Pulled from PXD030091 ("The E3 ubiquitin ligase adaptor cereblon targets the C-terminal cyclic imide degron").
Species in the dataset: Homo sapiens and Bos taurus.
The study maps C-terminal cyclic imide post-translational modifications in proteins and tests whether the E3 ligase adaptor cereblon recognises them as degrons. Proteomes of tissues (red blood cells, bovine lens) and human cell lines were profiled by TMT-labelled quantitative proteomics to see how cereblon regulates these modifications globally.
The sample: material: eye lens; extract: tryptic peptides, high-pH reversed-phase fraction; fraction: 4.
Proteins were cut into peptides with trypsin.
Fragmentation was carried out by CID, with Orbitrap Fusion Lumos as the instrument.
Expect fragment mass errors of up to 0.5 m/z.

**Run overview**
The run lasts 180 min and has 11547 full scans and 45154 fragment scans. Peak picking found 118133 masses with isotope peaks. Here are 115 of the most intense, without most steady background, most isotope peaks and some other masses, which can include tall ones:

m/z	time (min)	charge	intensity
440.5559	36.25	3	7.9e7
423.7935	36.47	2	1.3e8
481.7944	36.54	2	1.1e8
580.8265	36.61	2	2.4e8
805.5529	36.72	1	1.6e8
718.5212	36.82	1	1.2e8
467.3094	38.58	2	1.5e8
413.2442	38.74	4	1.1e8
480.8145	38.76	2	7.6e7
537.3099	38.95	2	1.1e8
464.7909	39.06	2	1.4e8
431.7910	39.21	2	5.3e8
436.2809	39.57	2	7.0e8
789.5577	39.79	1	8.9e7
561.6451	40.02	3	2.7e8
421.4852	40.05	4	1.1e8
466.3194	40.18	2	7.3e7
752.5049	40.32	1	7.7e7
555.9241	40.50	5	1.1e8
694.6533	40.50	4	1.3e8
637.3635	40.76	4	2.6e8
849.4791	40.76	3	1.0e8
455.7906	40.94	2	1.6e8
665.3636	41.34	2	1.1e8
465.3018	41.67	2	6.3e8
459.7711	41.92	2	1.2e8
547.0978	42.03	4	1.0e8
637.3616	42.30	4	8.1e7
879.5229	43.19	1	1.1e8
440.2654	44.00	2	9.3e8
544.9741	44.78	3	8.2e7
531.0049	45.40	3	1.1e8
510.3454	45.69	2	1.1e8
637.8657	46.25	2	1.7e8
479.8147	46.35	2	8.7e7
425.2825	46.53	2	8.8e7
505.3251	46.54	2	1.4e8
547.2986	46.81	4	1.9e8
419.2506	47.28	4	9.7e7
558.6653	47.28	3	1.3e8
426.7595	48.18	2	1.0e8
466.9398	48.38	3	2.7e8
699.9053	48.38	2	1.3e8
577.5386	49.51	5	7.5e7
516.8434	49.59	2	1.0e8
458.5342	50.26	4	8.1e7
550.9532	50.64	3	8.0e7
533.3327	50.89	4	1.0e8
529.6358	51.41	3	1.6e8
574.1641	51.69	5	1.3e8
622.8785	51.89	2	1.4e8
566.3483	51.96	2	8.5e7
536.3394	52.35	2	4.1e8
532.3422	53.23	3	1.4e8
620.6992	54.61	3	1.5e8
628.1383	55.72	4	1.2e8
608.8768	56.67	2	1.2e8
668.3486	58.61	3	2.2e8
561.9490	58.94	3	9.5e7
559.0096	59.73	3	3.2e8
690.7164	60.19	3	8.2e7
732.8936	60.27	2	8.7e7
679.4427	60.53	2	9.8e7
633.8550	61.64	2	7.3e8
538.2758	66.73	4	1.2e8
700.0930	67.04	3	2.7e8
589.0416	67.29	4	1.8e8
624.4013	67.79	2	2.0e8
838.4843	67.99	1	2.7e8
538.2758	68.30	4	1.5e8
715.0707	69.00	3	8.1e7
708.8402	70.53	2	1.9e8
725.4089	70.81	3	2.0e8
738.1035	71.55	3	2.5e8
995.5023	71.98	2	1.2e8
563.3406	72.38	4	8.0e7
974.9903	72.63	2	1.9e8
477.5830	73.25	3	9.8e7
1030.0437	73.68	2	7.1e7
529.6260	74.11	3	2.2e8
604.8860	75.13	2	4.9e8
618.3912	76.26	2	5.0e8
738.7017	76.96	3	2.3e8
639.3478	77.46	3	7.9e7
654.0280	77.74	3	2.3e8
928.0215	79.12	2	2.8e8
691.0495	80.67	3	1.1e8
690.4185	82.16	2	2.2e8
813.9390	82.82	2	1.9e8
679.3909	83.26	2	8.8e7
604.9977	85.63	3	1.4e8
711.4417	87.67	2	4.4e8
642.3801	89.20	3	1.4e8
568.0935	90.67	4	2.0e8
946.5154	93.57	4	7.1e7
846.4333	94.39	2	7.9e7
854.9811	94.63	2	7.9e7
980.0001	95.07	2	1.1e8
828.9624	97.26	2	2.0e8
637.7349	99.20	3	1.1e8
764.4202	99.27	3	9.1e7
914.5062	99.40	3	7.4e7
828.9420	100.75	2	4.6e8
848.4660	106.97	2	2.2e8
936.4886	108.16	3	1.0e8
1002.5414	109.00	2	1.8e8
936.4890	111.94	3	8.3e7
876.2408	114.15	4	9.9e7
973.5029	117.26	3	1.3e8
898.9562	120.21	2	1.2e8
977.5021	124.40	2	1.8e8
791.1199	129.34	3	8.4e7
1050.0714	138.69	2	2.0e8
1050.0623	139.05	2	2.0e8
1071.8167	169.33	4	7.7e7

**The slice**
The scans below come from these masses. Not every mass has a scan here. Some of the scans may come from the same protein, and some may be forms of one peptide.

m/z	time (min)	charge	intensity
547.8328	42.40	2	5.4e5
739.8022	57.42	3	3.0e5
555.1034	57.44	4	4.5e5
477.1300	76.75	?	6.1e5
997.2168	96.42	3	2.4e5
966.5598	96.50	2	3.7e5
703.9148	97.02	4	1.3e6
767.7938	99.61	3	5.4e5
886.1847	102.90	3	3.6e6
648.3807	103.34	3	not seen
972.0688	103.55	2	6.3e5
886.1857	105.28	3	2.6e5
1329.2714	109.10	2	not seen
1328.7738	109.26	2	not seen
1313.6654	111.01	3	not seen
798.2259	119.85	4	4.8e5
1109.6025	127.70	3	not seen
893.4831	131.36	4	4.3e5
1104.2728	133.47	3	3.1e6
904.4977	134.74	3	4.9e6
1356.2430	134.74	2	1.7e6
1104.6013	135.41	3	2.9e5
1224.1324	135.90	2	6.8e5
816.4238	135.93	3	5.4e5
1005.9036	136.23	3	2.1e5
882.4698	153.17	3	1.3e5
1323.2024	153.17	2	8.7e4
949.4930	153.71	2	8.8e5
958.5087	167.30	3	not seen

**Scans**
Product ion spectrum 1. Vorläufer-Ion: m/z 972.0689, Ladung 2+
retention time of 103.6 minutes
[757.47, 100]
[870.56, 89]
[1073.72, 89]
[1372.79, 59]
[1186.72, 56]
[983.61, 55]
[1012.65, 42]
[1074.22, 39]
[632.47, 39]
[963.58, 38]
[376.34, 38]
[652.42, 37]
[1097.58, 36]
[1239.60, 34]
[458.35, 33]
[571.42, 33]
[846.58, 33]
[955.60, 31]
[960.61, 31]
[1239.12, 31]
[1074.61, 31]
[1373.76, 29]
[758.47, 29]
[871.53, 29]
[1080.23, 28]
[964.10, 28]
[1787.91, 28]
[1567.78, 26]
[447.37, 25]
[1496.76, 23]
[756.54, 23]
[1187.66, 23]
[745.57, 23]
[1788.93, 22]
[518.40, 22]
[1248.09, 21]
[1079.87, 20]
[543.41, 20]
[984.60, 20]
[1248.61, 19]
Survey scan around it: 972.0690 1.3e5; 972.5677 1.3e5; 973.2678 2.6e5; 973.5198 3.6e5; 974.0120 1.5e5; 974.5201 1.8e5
Match: [TMT6plex]-NNLGELINTLNAAK[TMT6plex] (confidence 99%)
Source protein: Triosephosphate isomerase (TPI1, Q5E956)
Explained peaks: 757.47 is b5 | 870.56 is b6 | 1073.72 is y8 | 1372.79 is y11 | 1186.72 is y9 | 983.61 is b7 | 632.47 is y4 | 376.34 is y1 | 1097.58 is b8 | 458.35 is b2 | 571.42 is b3 | 846.58 is y6 | 960.61 is y7 | 1373.76 is y11 iso1 | 758.47 is b5 iso1 | 871.53 is b6 iso1 | 1567.78 is b13 | 447.37 is y2 | 1496.76 is b12 | 1187.66 is y9 iso1 | 745.57 is y5 | 518.40 is y3 | 543.41 is a3 | 984.60 is b7 iso1

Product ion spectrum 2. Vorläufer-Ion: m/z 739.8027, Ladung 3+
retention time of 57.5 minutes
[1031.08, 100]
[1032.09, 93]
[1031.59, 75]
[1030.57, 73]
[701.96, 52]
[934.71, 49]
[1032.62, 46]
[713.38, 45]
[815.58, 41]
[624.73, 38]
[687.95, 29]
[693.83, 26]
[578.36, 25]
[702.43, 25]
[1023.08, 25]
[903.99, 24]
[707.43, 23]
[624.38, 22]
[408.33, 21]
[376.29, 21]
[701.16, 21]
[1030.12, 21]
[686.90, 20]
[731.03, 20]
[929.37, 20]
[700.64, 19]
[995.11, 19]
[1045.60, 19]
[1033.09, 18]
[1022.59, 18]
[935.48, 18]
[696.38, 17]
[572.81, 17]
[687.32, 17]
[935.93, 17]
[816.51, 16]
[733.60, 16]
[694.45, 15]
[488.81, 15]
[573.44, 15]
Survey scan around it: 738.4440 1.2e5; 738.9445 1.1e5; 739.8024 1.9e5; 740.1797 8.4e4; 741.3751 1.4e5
Match: [TMT6plex]-LK[TMT6plex]DEEVAQLK[TMT6plex]K[TMT6plex] (confidence 99%)
Source protein: L-lactate dehydrogenase B chain (LDHB, Q5E9B1)
Explained peaks: 701.96 is y8(2+) | 815.58 is b3 | 408.33 is b3(2+) | 376.29 is y1 | 686.90 is b8(2+) | 700.64 is b2 | 1045.60 is y5 | 572.81 is y6(2+) | 816.51 is b3 iso1 | 733.60 is y2

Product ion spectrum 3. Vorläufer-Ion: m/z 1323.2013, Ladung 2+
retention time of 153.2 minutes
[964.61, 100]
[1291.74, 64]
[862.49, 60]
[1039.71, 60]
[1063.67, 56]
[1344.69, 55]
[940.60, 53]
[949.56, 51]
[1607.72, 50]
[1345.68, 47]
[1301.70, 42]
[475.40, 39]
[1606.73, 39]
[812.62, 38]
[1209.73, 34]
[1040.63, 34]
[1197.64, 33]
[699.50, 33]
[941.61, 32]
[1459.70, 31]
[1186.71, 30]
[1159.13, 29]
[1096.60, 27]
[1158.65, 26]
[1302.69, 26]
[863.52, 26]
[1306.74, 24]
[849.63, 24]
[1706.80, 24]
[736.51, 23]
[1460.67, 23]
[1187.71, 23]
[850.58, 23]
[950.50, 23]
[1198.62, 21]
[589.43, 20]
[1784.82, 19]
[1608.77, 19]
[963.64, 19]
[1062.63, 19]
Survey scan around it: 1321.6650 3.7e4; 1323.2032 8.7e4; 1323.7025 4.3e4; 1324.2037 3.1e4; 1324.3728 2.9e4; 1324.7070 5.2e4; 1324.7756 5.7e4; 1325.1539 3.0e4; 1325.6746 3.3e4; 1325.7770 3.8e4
Match: [TMT6plex]-ILENIQVFDFTFSPEEMK[TMT6plex] (confidence 99%)
Source protein: Aldo-keto reductase family 1 member A1 (AKR1A1, Q3ZCJ2)
Explained peaks: 862.49 is y5 | 1039.71 is b7 | 1344.69 is y9 | 940.60 is b6 | 949.56 is y6 | 1345.68 is y9 iso1 | 1301.70 is b9 | 1606.73 is y11 | 812.62 is b5 | 1040.63 is b7 iso1 | 1197.64 is y8 | 699.50 is b4 | 941.61 is b6 iso1 | 1459.70 is y10 | 1186.71 is b8 | 1096.60 is y7 | 1158.65 is a8 | 1302.69 is b9 iso1 | 863.52 is y5 iso1 | 1460.67 is y10 iso1 | 1187.71 is b8 iso1 | 950.50 is y6 iso1 | 1198.62 is y8 iso1

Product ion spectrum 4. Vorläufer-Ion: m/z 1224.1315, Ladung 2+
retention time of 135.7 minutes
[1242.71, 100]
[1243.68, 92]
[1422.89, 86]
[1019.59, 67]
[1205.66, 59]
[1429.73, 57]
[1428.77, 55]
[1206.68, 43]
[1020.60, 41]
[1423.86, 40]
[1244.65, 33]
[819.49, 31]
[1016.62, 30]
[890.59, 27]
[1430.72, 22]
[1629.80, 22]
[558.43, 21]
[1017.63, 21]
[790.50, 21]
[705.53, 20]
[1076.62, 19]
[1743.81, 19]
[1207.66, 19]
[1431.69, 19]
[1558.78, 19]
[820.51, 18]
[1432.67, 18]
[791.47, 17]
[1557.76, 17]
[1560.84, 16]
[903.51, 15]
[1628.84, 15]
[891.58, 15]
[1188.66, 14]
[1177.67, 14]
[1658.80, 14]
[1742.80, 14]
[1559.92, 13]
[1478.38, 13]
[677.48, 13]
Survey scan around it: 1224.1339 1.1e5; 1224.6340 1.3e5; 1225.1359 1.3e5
Match: [TMT6plex]-TLNFNAEGEPELLMLANWR (confidence 99%)
Source protein: Carbonic anhydrase 2 (CA2, P00921)
Explained peaks: 1242.71 is y10 | 1243.68 is y10 iso1 | 1019.59 is b7 | 1205.66 is b9 | 1429.73 is y12 iso1 | 1428.77 is y12 | 1206.68 is b9 iso1 | 1020.60 is b7 iso1 | 819.49 is b5 | 1016.62 is y8 | 890.59 is b6 | 558.43 is b3 | 1017.63 is y8 iso1 | 790.50 is y6 | 705.53 is b4 | 1076.62 is b8 | 1558.78 is y13 iso1 | 820.51 is b5 iso1 | 1557.76 is y13 | 903.51 is y7 | 1628.84 is y14 | 891.58 is b6 iso1 | 1188.66 is b9-NH3 | 1177.67 is a9 | 1742.80 is y15 | 677.48 is a4

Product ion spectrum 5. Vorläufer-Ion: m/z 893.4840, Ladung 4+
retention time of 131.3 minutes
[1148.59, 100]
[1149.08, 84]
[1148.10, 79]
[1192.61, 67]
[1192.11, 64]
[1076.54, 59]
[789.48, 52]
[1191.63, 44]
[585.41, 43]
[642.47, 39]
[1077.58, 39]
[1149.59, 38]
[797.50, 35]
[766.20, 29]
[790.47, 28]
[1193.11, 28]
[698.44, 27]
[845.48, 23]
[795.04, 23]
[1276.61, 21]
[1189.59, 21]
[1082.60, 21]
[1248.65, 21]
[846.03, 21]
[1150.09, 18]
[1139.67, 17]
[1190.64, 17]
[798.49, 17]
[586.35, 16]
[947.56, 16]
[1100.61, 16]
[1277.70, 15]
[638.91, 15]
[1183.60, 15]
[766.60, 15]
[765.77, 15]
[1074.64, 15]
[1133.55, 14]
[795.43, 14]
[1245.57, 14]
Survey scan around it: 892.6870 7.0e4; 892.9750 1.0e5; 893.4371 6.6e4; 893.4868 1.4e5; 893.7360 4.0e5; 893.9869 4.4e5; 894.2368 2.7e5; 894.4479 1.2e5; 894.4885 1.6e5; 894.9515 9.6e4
Match: [TMT6plex]-VANGAFTGEISPGMIK[TMT6plex]DLGATWVVLGHSER (confidence 90%)
Source protein: Triosephosphate isomerase (TPI1, Q5E956)
Explained peaks: 1148.59 is y19(2+) | 1192.11 is y20(2+) | 1076.54 is b9 | 789.48 is b6 | 585.41 is y5 | 642.47 is b5 | 1077.58 is b9 iso1 | 797.50 is y7 | 790.47 is b6 iso1 | 698.44 is y6 | 795.04 is y20(3+) | 1276.61 is b11 | 1189.59 is b10 | 1082.60 is y9 | 1248.65 is y21(2+) or a11 | 1190.64 is b10 iso1 | 798.49 is y7 iso1 | 586.35 is y5 iso1 | 947.56 is b8 | 1277.70 is b11 iso1 | 1183.60 is y10 | 1245.57 is b21(2+)

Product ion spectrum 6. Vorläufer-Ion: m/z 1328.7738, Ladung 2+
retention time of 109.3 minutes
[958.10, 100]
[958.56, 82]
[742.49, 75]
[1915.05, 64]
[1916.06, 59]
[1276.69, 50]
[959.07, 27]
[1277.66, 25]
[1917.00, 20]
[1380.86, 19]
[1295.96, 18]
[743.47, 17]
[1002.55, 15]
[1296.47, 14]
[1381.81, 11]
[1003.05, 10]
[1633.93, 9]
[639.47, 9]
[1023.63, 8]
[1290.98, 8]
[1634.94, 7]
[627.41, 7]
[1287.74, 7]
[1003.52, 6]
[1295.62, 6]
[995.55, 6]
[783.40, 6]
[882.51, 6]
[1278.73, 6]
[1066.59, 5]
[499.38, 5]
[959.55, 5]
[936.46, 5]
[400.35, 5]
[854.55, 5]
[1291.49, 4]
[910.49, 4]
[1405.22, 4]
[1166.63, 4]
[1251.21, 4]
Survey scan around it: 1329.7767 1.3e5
Match: [TMT6plex]-AVVQDPALK[TMT6plex]PLALVYGEATSR (confidence 99%)
Source protein: Carbonic anhydrase 2 (CA2, P00921)
Explained peaks: 958.10 is y16(2+) | 742.49 is b5 | 1915.05 is y16 | 1916.06 is y16 iso1 | 1276.69 is y12 | 1277.66 is y12 iso1 | 1380.86 is b9 | 743.47 is b5 iso1 | 1381.81 is b9 iso1 | 1633.93 is y13 | 1023.63 is b8 | 1634.94 is y13 iso1 | 627.41 is b4 | 995.55 is y9 | 783.40 is y7 | 1066.59 is y10 | 499.38 is b3 | 400.35 is b2 | 910.49 is b7

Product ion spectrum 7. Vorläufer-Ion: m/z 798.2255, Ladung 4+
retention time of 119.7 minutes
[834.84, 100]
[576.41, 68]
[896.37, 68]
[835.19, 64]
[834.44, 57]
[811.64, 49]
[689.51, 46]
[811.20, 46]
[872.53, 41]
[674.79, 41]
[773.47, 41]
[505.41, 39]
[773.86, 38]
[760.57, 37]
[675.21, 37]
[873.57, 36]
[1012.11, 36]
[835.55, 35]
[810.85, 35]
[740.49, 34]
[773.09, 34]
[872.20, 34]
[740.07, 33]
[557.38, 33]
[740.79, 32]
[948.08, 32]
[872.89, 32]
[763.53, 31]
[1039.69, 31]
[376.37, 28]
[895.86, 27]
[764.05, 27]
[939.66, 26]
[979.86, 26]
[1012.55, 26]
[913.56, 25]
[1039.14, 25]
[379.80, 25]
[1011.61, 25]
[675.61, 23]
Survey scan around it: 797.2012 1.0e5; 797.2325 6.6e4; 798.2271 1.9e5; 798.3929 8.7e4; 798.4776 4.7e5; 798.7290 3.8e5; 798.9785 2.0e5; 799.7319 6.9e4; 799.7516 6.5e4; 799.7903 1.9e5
Match: [TMT6plex]-AWRDPEEPVLLK[TMT6plex]EPVVLALAEK[TMT6plex] (confidence 90%)
Source protein: Aldo-keto reductase family 1 member A1 (AKR1A1, Q3ZCJ2)
Explained peaks: 834.84 is b18(3+) | 576.41 is y3 | 689.51 is y4 | 872.53 is b19(3+) | 505.41 is y2 | 760.57 is y5 | 873.57 is y6 | 740.49 is b4-H2O or b15(3+) | 557.38 is b7(2+) | 376.37 is y1 | 1039.14 is y15(2+) | 379.80 is b4(2+) | 1011.61 is b13(2+)

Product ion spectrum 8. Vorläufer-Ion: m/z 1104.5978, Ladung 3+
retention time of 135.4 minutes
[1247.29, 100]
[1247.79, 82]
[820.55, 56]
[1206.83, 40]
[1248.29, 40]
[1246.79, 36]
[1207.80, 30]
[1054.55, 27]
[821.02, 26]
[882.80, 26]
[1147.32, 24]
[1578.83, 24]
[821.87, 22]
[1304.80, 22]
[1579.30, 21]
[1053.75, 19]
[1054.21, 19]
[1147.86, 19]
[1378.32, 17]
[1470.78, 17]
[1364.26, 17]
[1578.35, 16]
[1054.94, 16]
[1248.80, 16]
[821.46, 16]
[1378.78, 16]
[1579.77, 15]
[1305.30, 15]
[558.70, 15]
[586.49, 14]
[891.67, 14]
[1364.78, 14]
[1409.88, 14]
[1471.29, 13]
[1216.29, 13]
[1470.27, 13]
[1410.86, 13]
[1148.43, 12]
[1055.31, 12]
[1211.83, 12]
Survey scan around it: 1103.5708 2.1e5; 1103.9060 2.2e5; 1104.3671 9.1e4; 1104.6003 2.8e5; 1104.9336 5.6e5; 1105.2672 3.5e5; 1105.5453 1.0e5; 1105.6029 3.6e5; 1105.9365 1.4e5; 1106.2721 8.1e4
Match: [TMT6plex]-TLNFN[Deamidated]AEGEPELLMLANWRPAQPLK[TMT6plex] (confidence 70%); alternatively [TMT6plex]-TLN[Deamidated]FNAEGEPELLMLANWRPAQPLK[TMT6plex] (confidence 5%); alternatively anything else (confidence 25%)
Source protein: Carbonic anhydrase 2 (CA2, P00921), if the peptide is right
Explained peaks for the first candidate: 820.55 is b5 | 1246.79 is y20(2+) | 882.80 is y6 | 1053.75 is y16(2+) | 558.70 is b3 | 586.49 is y3 | 891.67 is b6 | 1409.88 is y10 | 1410.86 is y10 iso1

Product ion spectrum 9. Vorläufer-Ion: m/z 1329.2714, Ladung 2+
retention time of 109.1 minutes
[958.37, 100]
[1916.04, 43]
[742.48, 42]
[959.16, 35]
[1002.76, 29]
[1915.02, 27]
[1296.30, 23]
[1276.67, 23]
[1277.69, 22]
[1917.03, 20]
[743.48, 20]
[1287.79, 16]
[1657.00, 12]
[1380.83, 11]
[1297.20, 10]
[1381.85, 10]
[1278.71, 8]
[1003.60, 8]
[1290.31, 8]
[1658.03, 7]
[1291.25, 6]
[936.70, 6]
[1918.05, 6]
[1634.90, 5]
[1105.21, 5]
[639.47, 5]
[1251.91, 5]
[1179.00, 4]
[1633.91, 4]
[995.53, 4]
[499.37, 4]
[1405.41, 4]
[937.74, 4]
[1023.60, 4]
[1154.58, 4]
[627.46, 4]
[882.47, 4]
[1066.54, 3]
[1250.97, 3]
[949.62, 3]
Match: [TMT6plex]-AVVQDPALK[TMT6plex]PLALVYGEATSR picked at isotope +1 (confidence 99%)
Source protein: Carbonic anhydrase 2 (CA2, P00921)
Explained peaks: 958.37 is y16(2+) | 742.48 is b5 | 1915.02 is y16 | 1276.67 is y12 | 1277.69 is y12 iso1 | 743.48 is b5 iso1 | 1380.83 is b9 | 1381.85 is b9 iso1 | 1634.90 is y13 iso1 | 1179.00 is y20(2+) | 1633.91 is y13 | 499.37 is b3 | 1023.60 is b8 | 627.46 is b4 | 1066.54 is y10

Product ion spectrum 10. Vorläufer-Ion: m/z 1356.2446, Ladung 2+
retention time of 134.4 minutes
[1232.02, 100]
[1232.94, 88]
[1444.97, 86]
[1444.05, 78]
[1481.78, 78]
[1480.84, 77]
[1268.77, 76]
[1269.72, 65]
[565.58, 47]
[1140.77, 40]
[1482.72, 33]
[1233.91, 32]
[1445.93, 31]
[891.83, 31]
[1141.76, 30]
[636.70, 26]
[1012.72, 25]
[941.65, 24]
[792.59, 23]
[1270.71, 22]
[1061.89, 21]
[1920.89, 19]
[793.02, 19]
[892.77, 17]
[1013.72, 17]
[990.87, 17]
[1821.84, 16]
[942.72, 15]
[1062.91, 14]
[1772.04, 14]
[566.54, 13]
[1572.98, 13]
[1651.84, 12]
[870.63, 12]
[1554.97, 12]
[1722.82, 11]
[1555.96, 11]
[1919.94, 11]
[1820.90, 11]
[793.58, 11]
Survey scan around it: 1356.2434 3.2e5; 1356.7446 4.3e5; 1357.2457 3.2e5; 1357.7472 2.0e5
Match: [TMT6plex]-YGDFGTAAQQPDGLAVVGVFLK[TMT6plex] (confidence 99%)
Source protein: Carbonic anhydrase 2 (CA2, P00921)
Explained peaks: 1232.02 is y10 | 1232.94 is y10 iso1 | 1444.97 is y12 iso1 | 1444.05 is y12 | 1481.78 is b12 iso1 | 1480.84 is b12 | 1268.77 is b10 | 1269.72 is b10 iso1 | 565.58 is b3 | 1140.77 is b9 | 891.83 is y6 | 1141.76 is b9 iso1 | 636.70 is y3 | 1012.72 is b8 | 941.65 is b7 | 792.59 is y5 | 1061.89 is y8 | 892.77 is y6 iso1 | 1013.72 is b8 iso1 | 990.87 is y7 | 942.72 is b7 iso1 | 1062.91 is y8 iso1 | 566.54 is b3 iso1 | 870.63 is b6

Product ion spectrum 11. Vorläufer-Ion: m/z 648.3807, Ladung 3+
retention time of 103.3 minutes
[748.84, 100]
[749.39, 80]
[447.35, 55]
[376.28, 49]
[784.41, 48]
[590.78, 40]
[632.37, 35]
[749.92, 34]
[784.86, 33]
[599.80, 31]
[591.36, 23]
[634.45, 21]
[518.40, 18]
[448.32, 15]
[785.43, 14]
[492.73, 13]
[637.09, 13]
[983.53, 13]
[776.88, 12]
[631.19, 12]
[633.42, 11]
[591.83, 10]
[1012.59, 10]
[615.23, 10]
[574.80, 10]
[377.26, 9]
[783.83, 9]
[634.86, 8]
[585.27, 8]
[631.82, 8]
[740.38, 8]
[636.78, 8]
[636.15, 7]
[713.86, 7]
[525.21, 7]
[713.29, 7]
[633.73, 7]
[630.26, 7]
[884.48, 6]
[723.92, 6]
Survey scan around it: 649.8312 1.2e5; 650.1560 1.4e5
The same neutral mass as scan 1, at another charge and at about the same time. Shared peaks include scan 1's b7, y1, y2, y3 and y4.
Match: [TMT6plex]-NNLGELINTLNAAK[TMT6plex] (confidence 90%)
Source protein: Triosephosphate isomerase (TPI1, Q5E956)
Explained peaks: 748.84 is b12(2+) | 447.35 is y2 | 376.28 is y1 | 784.41 is b13(2+) | 590.78 is b9-H2O(2+) | 632.37 is y4 | 599.80 is b9(2+) | 518.40 is y3 | 448.32 is y2 iso1 | 492.73 is b7(2+) | 983.53 is b7 | 633.42 is y4 iso1 | 377.26 is y1 iso1 | 713.86 is b11(2+)

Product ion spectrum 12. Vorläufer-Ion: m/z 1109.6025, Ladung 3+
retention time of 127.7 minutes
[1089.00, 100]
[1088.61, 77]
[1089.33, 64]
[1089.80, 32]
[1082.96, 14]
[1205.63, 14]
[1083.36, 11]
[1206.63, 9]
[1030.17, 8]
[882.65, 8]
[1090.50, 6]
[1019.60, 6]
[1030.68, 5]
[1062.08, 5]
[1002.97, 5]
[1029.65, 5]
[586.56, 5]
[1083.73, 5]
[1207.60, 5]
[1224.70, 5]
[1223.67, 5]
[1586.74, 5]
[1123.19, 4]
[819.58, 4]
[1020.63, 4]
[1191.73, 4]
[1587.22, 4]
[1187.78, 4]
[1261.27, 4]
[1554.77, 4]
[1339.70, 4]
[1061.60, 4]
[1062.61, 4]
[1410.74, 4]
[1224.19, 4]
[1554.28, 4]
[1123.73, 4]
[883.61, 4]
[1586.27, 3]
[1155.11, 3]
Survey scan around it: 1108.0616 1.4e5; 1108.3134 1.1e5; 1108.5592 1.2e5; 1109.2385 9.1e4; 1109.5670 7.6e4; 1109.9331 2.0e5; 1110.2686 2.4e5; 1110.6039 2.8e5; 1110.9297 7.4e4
Against scan 4, this peptide measures about 879.54 Da heavier. Shared peaks include that scan's b5, b7 and b9.
Match: [TMT6plex]-TLNFNAEGEPELLM[Oxidation]LANWRPAQPLK[TMT6plex] (confidence 90%)
Source protein: Carbonic anhydrase 2 (CA2, P00921)
Explained peaks: 1205.63 is b9 | 1206.63 is b9 iso1 | 882.65 is y6 | 1019.60 is b7 | 586.56 is y3 | 1224.70 is y8 | 819.58 is b5 | 1020.63 is b7 iso1 | 1061.60 is y16(2+) | 1410.74 is b23-H2O(2+) | 883.61 is y6 iso1

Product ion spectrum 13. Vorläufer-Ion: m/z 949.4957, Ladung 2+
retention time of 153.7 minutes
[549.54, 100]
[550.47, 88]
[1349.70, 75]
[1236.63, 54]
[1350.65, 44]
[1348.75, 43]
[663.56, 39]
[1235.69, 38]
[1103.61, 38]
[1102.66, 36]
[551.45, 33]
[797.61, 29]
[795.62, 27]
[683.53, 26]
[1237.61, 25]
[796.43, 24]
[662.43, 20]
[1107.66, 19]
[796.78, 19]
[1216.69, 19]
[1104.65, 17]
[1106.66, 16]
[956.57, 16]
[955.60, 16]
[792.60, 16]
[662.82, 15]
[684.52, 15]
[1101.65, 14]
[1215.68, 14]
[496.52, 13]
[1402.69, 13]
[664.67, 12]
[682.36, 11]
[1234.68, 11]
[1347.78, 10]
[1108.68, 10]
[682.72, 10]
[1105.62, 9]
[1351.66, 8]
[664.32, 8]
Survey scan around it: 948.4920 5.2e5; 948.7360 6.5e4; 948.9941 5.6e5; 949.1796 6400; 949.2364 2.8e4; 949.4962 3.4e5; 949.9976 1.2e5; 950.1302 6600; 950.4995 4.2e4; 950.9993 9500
Match: VLEGVWIFYELPNYR (confidence 35%); alternatively anything else (confidence 65%)
Source protein: Gamma-crystallin S (CRYGS, P22914, Homo sapiens), if the peptide is right
Explained peaks: 549.54 is y4 | 1349.70 is b11 | 1236.63 is b10 | 1350.65 is b11 iso1 | 797.61 is b7 | 1237.61 is b10 iso1 | 662.43 is y5 | 1107.66 is b9 | 1101.65 is y8 | 1108.68 is b9 iso1

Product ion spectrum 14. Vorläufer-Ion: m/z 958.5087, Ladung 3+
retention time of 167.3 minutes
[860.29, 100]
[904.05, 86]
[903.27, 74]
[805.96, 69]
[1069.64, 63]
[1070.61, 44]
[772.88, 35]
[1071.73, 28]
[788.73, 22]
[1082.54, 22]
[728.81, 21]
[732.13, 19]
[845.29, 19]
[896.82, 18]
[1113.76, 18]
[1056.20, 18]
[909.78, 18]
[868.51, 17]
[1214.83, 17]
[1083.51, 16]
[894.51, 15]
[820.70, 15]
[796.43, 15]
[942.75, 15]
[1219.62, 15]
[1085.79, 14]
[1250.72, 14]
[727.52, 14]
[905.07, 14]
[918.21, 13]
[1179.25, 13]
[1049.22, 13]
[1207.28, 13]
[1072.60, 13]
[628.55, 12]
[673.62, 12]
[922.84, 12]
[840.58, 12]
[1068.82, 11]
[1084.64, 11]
Match: [TMT6plex]-PLC[Carbamidomethyl]AAAGAGAFSPASTTTTRRHLSSR (confidence 35%); alternatively anything else (confidence 65%)
Explained peaks: 903.27 is y16(2+) | 1069.64 is b10 | 1070.61 is b10 iso1 | 1113.76 is y9 | 1214.83 is y10 | 727.52 is b14-H2O(2+)

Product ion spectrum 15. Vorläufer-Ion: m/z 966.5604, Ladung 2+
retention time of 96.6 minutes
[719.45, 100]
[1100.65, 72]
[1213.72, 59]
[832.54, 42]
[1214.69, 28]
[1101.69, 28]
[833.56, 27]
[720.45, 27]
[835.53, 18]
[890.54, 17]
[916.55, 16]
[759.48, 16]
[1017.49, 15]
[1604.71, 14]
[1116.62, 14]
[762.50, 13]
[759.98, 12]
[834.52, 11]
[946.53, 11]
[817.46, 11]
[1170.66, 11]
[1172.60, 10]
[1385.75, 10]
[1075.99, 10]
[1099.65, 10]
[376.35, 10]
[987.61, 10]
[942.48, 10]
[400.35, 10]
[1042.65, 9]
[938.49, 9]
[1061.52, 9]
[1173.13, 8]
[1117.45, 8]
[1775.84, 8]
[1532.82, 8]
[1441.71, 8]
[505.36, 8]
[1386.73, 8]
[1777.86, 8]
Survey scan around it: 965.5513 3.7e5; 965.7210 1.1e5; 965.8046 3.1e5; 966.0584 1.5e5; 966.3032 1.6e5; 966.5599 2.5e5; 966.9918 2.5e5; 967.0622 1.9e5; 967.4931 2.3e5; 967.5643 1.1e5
Match: [TMT6plex]-AVFGDLPLGAGTVEK[TMT6plex] (confidence 99%)
Source protein: Galactose mutarotase (GALM, Q5EA79)
Explained peaks: 719.45 is b5 | 1100.65 is y9 | 1213.72 is y10 | 832.54 is b6 | 1214.69 is y10 iso1 | 1101.69 is y9 iso1 | 720.45 is b5 iso1 | 890.54 is y7 | 762.50 is y5 | 1170.66 is b10 | 1385.75 is y12 | 1099.65 is b9 | 376.35 is y1 | 400.35 is b2 | 1042.65 is b8 | 1532.82 is y13 | 505.36 is y2 | 1386.73 is y12 iso1

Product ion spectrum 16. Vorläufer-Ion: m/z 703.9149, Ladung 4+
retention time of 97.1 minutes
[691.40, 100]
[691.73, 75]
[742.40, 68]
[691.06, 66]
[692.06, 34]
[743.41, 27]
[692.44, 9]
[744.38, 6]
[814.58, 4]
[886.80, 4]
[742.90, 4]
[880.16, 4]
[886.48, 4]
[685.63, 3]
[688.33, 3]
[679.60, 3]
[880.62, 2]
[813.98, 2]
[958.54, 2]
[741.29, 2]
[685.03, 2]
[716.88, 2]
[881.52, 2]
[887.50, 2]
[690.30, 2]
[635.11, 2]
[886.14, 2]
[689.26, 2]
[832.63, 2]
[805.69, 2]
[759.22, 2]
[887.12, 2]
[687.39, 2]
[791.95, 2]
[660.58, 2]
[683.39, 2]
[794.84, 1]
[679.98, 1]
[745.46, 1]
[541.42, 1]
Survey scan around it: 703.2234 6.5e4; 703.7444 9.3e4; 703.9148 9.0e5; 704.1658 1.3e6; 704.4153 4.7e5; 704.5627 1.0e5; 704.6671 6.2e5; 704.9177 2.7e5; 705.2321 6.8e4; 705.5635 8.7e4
Match: [TMT6plex]-AVVQDPALK[TMT6plex]PLALVYGEATSRR (confidence 60%); alternatively anything else (confidence 40%)
Source protein: Carbonic anhydrase 2 (CA2, P00921), if the peptide is right
Explained peaks: 742.40 is b5 | 691.06 is b9(2+) or y17(3+) | 716.88 is y13(2+)

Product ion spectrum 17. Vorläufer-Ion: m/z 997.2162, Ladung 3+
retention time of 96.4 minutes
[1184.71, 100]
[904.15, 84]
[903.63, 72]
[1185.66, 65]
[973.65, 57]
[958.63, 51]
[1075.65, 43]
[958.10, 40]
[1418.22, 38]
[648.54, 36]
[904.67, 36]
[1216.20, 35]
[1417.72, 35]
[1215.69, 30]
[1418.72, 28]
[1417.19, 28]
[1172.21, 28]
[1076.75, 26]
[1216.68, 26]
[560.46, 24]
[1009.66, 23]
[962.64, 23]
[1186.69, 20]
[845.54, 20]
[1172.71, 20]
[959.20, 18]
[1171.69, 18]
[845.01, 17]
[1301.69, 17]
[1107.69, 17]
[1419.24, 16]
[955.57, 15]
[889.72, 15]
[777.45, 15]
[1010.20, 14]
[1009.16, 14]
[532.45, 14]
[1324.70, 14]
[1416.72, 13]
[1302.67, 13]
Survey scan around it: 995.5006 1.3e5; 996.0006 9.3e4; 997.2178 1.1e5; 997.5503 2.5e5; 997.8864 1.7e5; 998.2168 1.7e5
Match: [TMT6plex]-LGC[Carbamidomethyl]PGFTLPEFK[TMT6plex]PNPVEGGASK[TMT6plex] (confidence 90%)
Source protein: Glutamate--cysteine ligase (GCLC, A0A3Q1MN33)
Explained peaks: 1184.71 is y10 | 903.63 is b12(2+) | 1185.66 is y10 iso1 | 973.65 is y8 | 1075.65 is b8 | 958.10 is y14(2+) | 648.54 is y5 | 1215.69 is y19(2+) | 1076.75 is b8 iso1 | 560.46 is b3 | 962.64 is b7 | 1172.71 is b9 | 1171.69 is b17(2+) | 845.01 is y12(2+) | 1301.69 is b10 | 955.57 is y8-H2O | 777.45 is y6 | 1009.16 is b14(2+) | 532.45 is a3 | 1302.67 is b10 iso1

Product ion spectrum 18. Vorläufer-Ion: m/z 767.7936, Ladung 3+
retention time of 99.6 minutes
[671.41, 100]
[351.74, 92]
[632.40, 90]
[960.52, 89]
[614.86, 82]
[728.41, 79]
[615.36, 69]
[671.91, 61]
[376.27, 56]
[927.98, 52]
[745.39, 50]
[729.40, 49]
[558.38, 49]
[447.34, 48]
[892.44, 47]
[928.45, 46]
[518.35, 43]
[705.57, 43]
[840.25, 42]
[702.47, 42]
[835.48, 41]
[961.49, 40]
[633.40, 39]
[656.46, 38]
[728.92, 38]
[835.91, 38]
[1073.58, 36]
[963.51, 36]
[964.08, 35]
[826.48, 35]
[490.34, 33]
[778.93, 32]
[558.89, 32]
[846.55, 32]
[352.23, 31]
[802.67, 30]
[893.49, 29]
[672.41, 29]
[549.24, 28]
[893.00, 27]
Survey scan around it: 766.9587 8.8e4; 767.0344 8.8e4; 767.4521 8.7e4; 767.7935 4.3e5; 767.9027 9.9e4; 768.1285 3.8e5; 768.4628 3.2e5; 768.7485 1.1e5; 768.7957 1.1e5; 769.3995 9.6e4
Relative to scan 1, the neutral mass is about 358.24 Da heavier. Recurring here: that scan's y1, y2, y3, y4, y5, y6, y7 and y8.
Match: [TMT6plex]-K[TMT6plex]N[Deamidated]NLGELINTLNAAK[TMT6plex] (confidence 85%); alternatively [TMT6plex]-K[TMT6plex]NN[Deamidated]LGELINTLNAAK[TMT6plex] (confidence 15%)
Source protein: Triosephosphate isomerase (TPI1, Q5E956)
Explained peaks for the first candidate: 671.41 is b8(2+) | 351.74 is b2(2+) | 632.40 is y4 | 960.52 is y7 | 614.86 is b7(2+) | 728.41 is b9(2+) | 376.27 is y1 | 927.98 is b13(2+) | 745.39 is y5 | 558.38 is b6(2+) | 447.34 is y2 | 892.44 is b12(2+) | 518.35 is y3 | 702.47 is b2 | 835.48 is b11(2+) | 961.49 is y7 iso1 | 633.40 is y4 iso1 | 1073.58 is y8 | 963.51 is b14(2+) | 778.93 is b10(2+) | 846.55 is y6 | 549.24 is b6-H2O(2+)

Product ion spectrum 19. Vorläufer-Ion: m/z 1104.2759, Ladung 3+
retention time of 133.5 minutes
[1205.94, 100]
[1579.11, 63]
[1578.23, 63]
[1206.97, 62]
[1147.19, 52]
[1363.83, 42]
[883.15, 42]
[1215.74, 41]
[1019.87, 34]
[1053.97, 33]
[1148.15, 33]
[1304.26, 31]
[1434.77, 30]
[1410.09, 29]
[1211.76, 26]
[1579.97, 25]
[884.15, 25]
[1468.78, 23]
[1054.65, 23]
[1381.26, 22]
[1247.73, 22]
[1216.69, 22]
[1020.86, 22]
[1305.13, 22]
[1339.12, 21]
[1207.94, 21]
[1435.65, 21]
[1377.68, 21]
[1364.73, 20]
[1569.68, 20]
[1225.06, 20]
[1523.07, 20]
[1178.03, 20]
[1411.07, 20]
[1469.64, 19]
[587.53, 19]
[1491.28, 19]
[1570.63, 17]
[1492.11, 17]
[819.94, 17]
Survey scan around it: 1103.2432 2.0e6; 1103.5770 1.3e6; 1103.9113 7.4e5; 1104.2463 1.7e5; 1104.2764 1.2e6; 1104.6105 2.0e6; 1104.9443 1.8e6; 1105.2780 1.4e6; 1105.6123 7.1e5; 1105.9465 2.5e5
Against scan 12, this peptide measures about 15.98 Da lighter. Shared peaks include that scan's b7, b9 and y8. Shifted by that mass, divided by the ion's charge: that scan's y16(2+) to 1053.97.
Match: [TMT6plex]-TLNFNAEGEPELLMLANWRPAQPLK[TMT6plex] (confidence 90%)
Source protein: Carbonic anhydrase 2 (CA2, P00921)
Explained peaks: 1205.94 is b9 | 1206.97 is b9 iso1 | 1019.87 is b7 | 1053.97 is y16(2+) | 1410.09 is y10 | 1020.86 is b7 iso1 | 1339.12 is y9 | 1377.68 is y22(2+) | 1225.06 is y8 | 1523.07 is y11 | 1411.07 is y10 iso1 | 1491.28 is y24(2+)

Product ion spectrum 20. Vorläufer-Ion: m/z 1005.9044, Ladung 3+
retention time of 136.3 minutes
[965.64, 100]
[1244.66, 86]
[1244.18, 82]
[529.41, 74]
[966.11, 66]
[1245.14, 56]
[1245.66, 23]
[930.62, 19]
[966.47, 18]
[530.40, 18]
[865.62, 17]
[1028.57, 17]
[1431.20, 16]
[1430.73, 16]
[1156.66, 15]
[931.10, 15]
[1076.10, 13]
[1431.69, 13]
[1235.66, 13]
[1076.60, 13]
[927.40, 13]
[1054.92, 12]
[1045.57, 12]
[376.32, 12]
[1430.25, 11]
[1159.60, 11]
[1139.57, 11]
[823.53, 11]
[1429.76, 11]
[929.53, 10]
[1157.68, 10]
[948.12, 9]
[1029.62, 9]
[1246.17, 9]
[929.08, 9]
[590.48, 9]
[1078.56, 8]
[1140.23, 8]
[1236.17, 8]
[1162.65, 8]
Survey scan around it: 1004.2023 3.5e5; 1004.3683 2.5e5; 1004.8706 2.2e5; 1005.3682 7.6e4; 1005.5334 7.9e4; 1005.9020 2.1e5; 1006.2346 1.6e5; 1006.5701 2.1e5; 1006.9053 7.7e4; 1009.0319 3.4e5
Match: [TMT6plex]-ALDPLQYEK[TMT6plex]ETLQYFQTLK[TMT6plex] (confidence 99%)
Source protein: Geranylgeranyl transferase type-2 subunit alpha (RABGGTA, Q5EA80)
Explained peaks: 1244.66 is y16(2+) | 529.41 is b3 | 930.62 is b12(2+) | 530.40 is b3 iso1 | 865.62 is y5 | 1028.57 is y6 | 1156.66 is y7 | 1076.10 is b14(2+) | 376.32 is y1 | 1159.60 is b8 | 1139.57 is y14(2+) or y7-NH3 | 823.53 is b10(2+) | 929.53 is y11(2+) | 1157.68 is y7 iso1 | 1029.62 is y6 iso1 | 590.48 is y3

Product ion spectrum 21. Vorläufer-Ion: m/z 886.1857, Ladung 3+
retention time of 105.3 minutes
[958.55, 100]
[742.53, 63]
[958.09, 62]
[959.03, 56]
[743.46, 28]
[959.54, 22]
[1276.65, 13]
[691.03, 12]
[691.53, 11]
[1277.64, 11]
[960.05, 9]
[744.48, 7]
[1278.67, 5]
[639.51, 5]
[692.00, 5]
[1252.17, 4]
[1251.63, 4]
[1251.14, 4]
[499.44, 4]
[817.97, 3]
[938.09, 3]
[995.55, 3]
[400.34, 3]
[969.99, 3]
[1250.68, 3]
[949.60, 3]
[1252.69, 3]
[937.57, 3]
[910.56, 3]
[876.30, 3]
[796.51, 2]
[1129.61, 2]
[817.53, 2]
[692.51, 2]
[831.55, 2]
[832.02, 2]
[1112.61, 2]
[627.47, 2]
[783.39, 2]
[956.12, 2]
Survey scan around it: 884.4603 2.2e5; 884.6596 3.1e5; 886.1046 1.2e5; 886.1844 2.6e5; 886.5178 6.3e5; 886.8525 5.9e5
The same neutral mass as scan 6, at another charge, but 4 min earlier. Recurring here: scan 6's b3, b4, b5, b7, y7, y9, y12 and y16(2+).
Match: [TMT6plex]-AVVQDPALK[TMT6plex]PLALVYGEATSR (confidence 99%)
Source protein: Carbonic anhydrase 2 (CA2, P00921)
Explained peaks: 958.55 is y16(2+) | 742.53 is b5 | 743.46 is b5 iso1 | 1276.65 is y12 | 691.03 is b9(2+) | 1277.64 is y12 iso1 | 499.44 is b3 | 995.55 is y9 | 400.34 is b2 | 937.57 is b14(2+) | 910.56 is b7 | 817.53 is y13(2+) | 831.55 is b12(2+) | 627.47 is b4 | 783.39 is y7

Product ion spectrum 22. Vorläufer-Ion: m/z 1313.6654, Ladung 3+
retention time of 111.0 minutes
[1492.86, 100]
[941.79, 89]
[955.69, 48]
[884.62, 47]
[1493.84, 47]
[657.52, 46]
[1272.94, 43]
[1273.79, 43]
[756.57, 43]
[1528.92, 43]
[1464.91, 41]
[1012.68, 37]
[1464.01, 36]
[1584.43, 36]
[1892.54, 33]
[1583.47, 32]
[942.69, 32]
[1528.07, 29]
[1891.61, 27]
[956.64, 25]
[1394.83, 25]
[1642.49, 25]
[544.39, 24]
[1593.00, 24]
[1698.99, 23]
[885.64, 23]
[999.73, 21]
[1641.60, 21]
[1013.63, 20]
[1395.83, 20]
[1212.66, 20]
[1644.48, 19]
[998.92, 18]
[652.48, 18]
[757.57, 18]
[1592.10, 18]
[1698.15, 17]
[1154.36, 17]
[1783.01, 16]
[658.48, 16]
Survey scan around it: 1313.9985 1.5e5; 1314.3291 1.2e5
Match: [TMT6plex]-QFAYQNSWGLTTRTIGVMTMVHGDNM[Oxidation]GLVLPPR picked at isotope +3 (confidence 35%); alternatively [TMT6plex]-QFAYQNSWGLTTRTIGVMTM[Oxidation]VHGDNMGLVLPPR picked at isotope +3 (confidence 5%); alternatively anything else (confidence 60%)
Source protein: Bifunctional glutamate/proline--tRNA ligase (EPRS1, P07814, Homo sapiens), if the peptide is right
Explained peaks for the first candidate: 941.79 is y17(2+) | 1012.68 is y9 | 1584.43 is b26-H2O(2+) | 1013.63 is y9 iso1 | 998.92 is b15(2+) | 1783.01 is b13

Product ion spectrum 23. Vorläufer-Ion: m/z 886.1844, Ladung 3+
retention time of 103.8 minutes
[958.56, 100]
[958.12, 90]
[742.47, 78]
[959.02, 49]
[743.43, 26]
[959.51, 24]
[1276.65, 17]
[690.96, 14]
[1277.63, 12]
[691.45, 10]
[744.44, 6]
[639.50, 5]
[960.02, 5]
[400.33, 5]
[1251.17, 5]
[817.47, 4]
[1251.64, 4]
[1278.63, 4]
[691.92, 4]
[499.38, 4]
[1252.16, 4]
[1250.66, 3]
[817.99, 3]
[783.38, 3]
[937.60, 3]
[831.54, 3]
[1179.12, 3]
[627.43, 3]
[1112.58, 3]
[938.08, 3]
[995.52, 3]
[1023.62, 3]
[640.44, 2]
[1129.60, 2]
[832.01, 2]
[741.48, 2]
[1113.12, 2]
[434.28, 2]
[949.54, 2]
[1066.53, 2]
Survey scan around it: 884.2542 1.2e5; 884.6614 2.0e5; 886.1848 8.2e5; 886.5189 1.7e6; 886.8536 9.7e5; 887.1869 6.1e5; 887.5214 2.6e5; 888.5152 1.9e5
Same neutral mass as scan 6, at another charge, but 5 min earlier. Shared peaks include that scan's b4, b5, b8, y7, y9, y10, y12 and y16(2+).
Match: [TMT6plex]-AVVQDPALK[TMT6plex]PLALVYGEATSR (confidence 99%)
Source protein: Carbonic anhydrase 2 (CA2, P00921)
Explained peaks: 958.56 is y16(2+) | 742.47 is b5 | 743.43 is b5 iso1 | 1276.65 is y12 | 690.96 is b9(2+) | 1277.63 is y12 iso1 | 400.33 is b2 | 817.47 is y13(2+) | 499.38 is b3 | 783.38 is y7 | 937.60 is b14(2+) | 831.54 is b12(2+) | 627.43 is b4 | 995.52 is y9 | 1023.62 is b8 | 434.28 is y4 | 1066.53 is y10

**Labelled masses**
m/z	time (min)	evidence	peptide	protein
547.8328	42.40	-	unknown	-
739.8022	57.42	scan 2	[TMT6plex]-LK[TMT6plex]DEEVAQLK[TMT6plex]K[TMT6plex]	LDHB
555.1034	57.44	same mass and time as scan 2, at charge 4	[TMT6plex]-LK[TMT6plex]DEEVAQLK[TMT6plex]K[TMT6plex]	LDHB
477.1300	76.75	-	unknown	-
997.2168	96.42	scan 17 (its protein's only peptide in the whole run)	[TMT6plex]-LGC[Carbamidomethyl]PGFTLPEFK[TMT6plex]PNPVEGGASK[TMT6plex]	GCLC (rests on one peptide)
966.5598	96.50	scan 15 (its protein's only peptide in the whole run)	[TMT6plex]-AVFGDLPLGAGTVEK[TMT6plex]	GALM (rests on one peptide)
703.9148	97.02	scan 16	[TMT6plex]-AVVQDPALK[TMT6plex]PLALVYGEATSRR (uncertain)	CA2, if the peptide is right
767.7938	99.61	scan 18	[TMT6plex]-K[TMT6plex]N[Deamidated]NLGELINTLNAAK[TMT6plex] (site uncertain)	TPI1
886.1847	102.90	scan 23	[TMT6plex]-AVVQDPALK[TMT6plex]PLALVYGEATSR	CA2
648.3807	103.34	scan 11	[TMT6plex]-NNLGELINTLNAAK[TMT6plex]	TPI1
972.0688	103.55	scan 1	[TMT6plex]-NNLGELINTLNAAK[TMT6plex]	TPI1
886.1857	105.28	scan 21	[TMT6plex]-AVVQDPALK[TMT6plex]PLALVYGEATSR	CA2
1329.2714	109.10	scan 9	[TMT6plex]-AVVQDPALK[TMT6plex]PLALVYGEATSR picked at isotope +1	CA2
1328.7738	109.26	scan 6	[TMT6plex]-AVVQDPALK[TMT6plex]PLALVYGEATSR	CA2
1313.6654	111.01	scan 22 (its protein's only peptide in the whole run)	[TMT6plex]-QFAYQNSWGLTTRTIGVMTMVHGDNM[Oxidation]GLVLPPR picked at isotope +3 (only a guess)	EPRS1, if the peptide is right (rests on one peptide)
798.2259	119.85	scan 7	[TMT6plex]-AWRDPEEPVLLK[TMT6plex]EPVVLALAEK[TMT6plex]	AKR1A1
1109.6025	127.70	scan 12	[TMT6plex]-TLNFNAEGEPELLM[Oxidation]LANWRPAQPLK[TMT6plex]	CA2
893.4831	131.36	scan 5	[TMT6plex]-VANGAFTGEISPGMIK[TMT6plex]DLGATWVVLGHSER	TPI1
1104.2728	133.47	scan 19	[TMT6plex]-TLNFNAEGEPELLMLANWRPAQPLK[TMT6plex]	CA2
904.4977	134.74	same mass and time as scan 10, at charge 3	[TMT6plex]-YGDFGTAAQQPDGLAVVGVFLK[TMT6plex]	CA2
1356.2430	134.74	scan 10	[TMT6plex]-YGDFGTAAQQPDGLAVVGVFLK[TMT6plex]	CA2
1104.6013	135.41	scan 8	[TMT6plex]-TLNFN[Deamidated]AEGEPELLMLANWRPAQPLK[TMT6plex] (uncertain)	CA2, if the peptide is right
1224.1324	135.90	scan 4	[TMT6plex]-TLNFNAEGEPELLMLANWR	CA2
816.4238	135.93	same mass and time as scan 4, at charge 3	[TMT6plex]-TLNFNAEGEPELLMLANWR	CA2
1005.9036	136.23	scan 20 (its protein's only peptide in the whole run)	[TMT6plex]-ALDPLQYEK[TMT6plex]ETLQYFQTLK[TMT6plex]	RABGGTA (rests on one peptide)
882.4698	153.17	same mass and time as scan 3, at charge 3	[TMT6plex]-ILENIQVFDFTFSPEEMK[TMT6plex]	AKR1A1
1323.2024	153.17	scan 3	[TMT6plex]-ILENIQVFDFTFSPEEMK[TMT6plex]	AKR1A1
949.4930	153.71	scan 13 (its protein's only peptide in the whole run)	VLEGVWIFYELPNYR (only a guess)	CRYGS, if the peptide is right (rests on one peptide)
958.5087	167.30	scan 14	[TMT6plex]-PLC[Carbamidomethyl]AAAGAGAFSPASTTTTRRHLSSR (only a guess)	-

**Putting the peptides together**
- Scans 1, 5, 11 and 18: 3 peptides of Triosephosphate isomerase (TPI1, Q5E956). These scans cover residues 19-33 and 70-99 of its 249 residues.
- Scans 3 and 7: 2 peptides of Aldo-keto reductase family 1 member A1 (AKR1A1, Q3ZCJ2). These scans cover residues 219-240 and 270-287 of its 325 residues.
- Scans 4, 6, 9, 10, 12, 19, 21 and 23: 4 peptides of Carbonic anhydrase 2 (CA2, P00921). These scans cover residues 37-57, 127-148 and 227-251 of its 260 residues. Scans 8 and 16 may belong here too.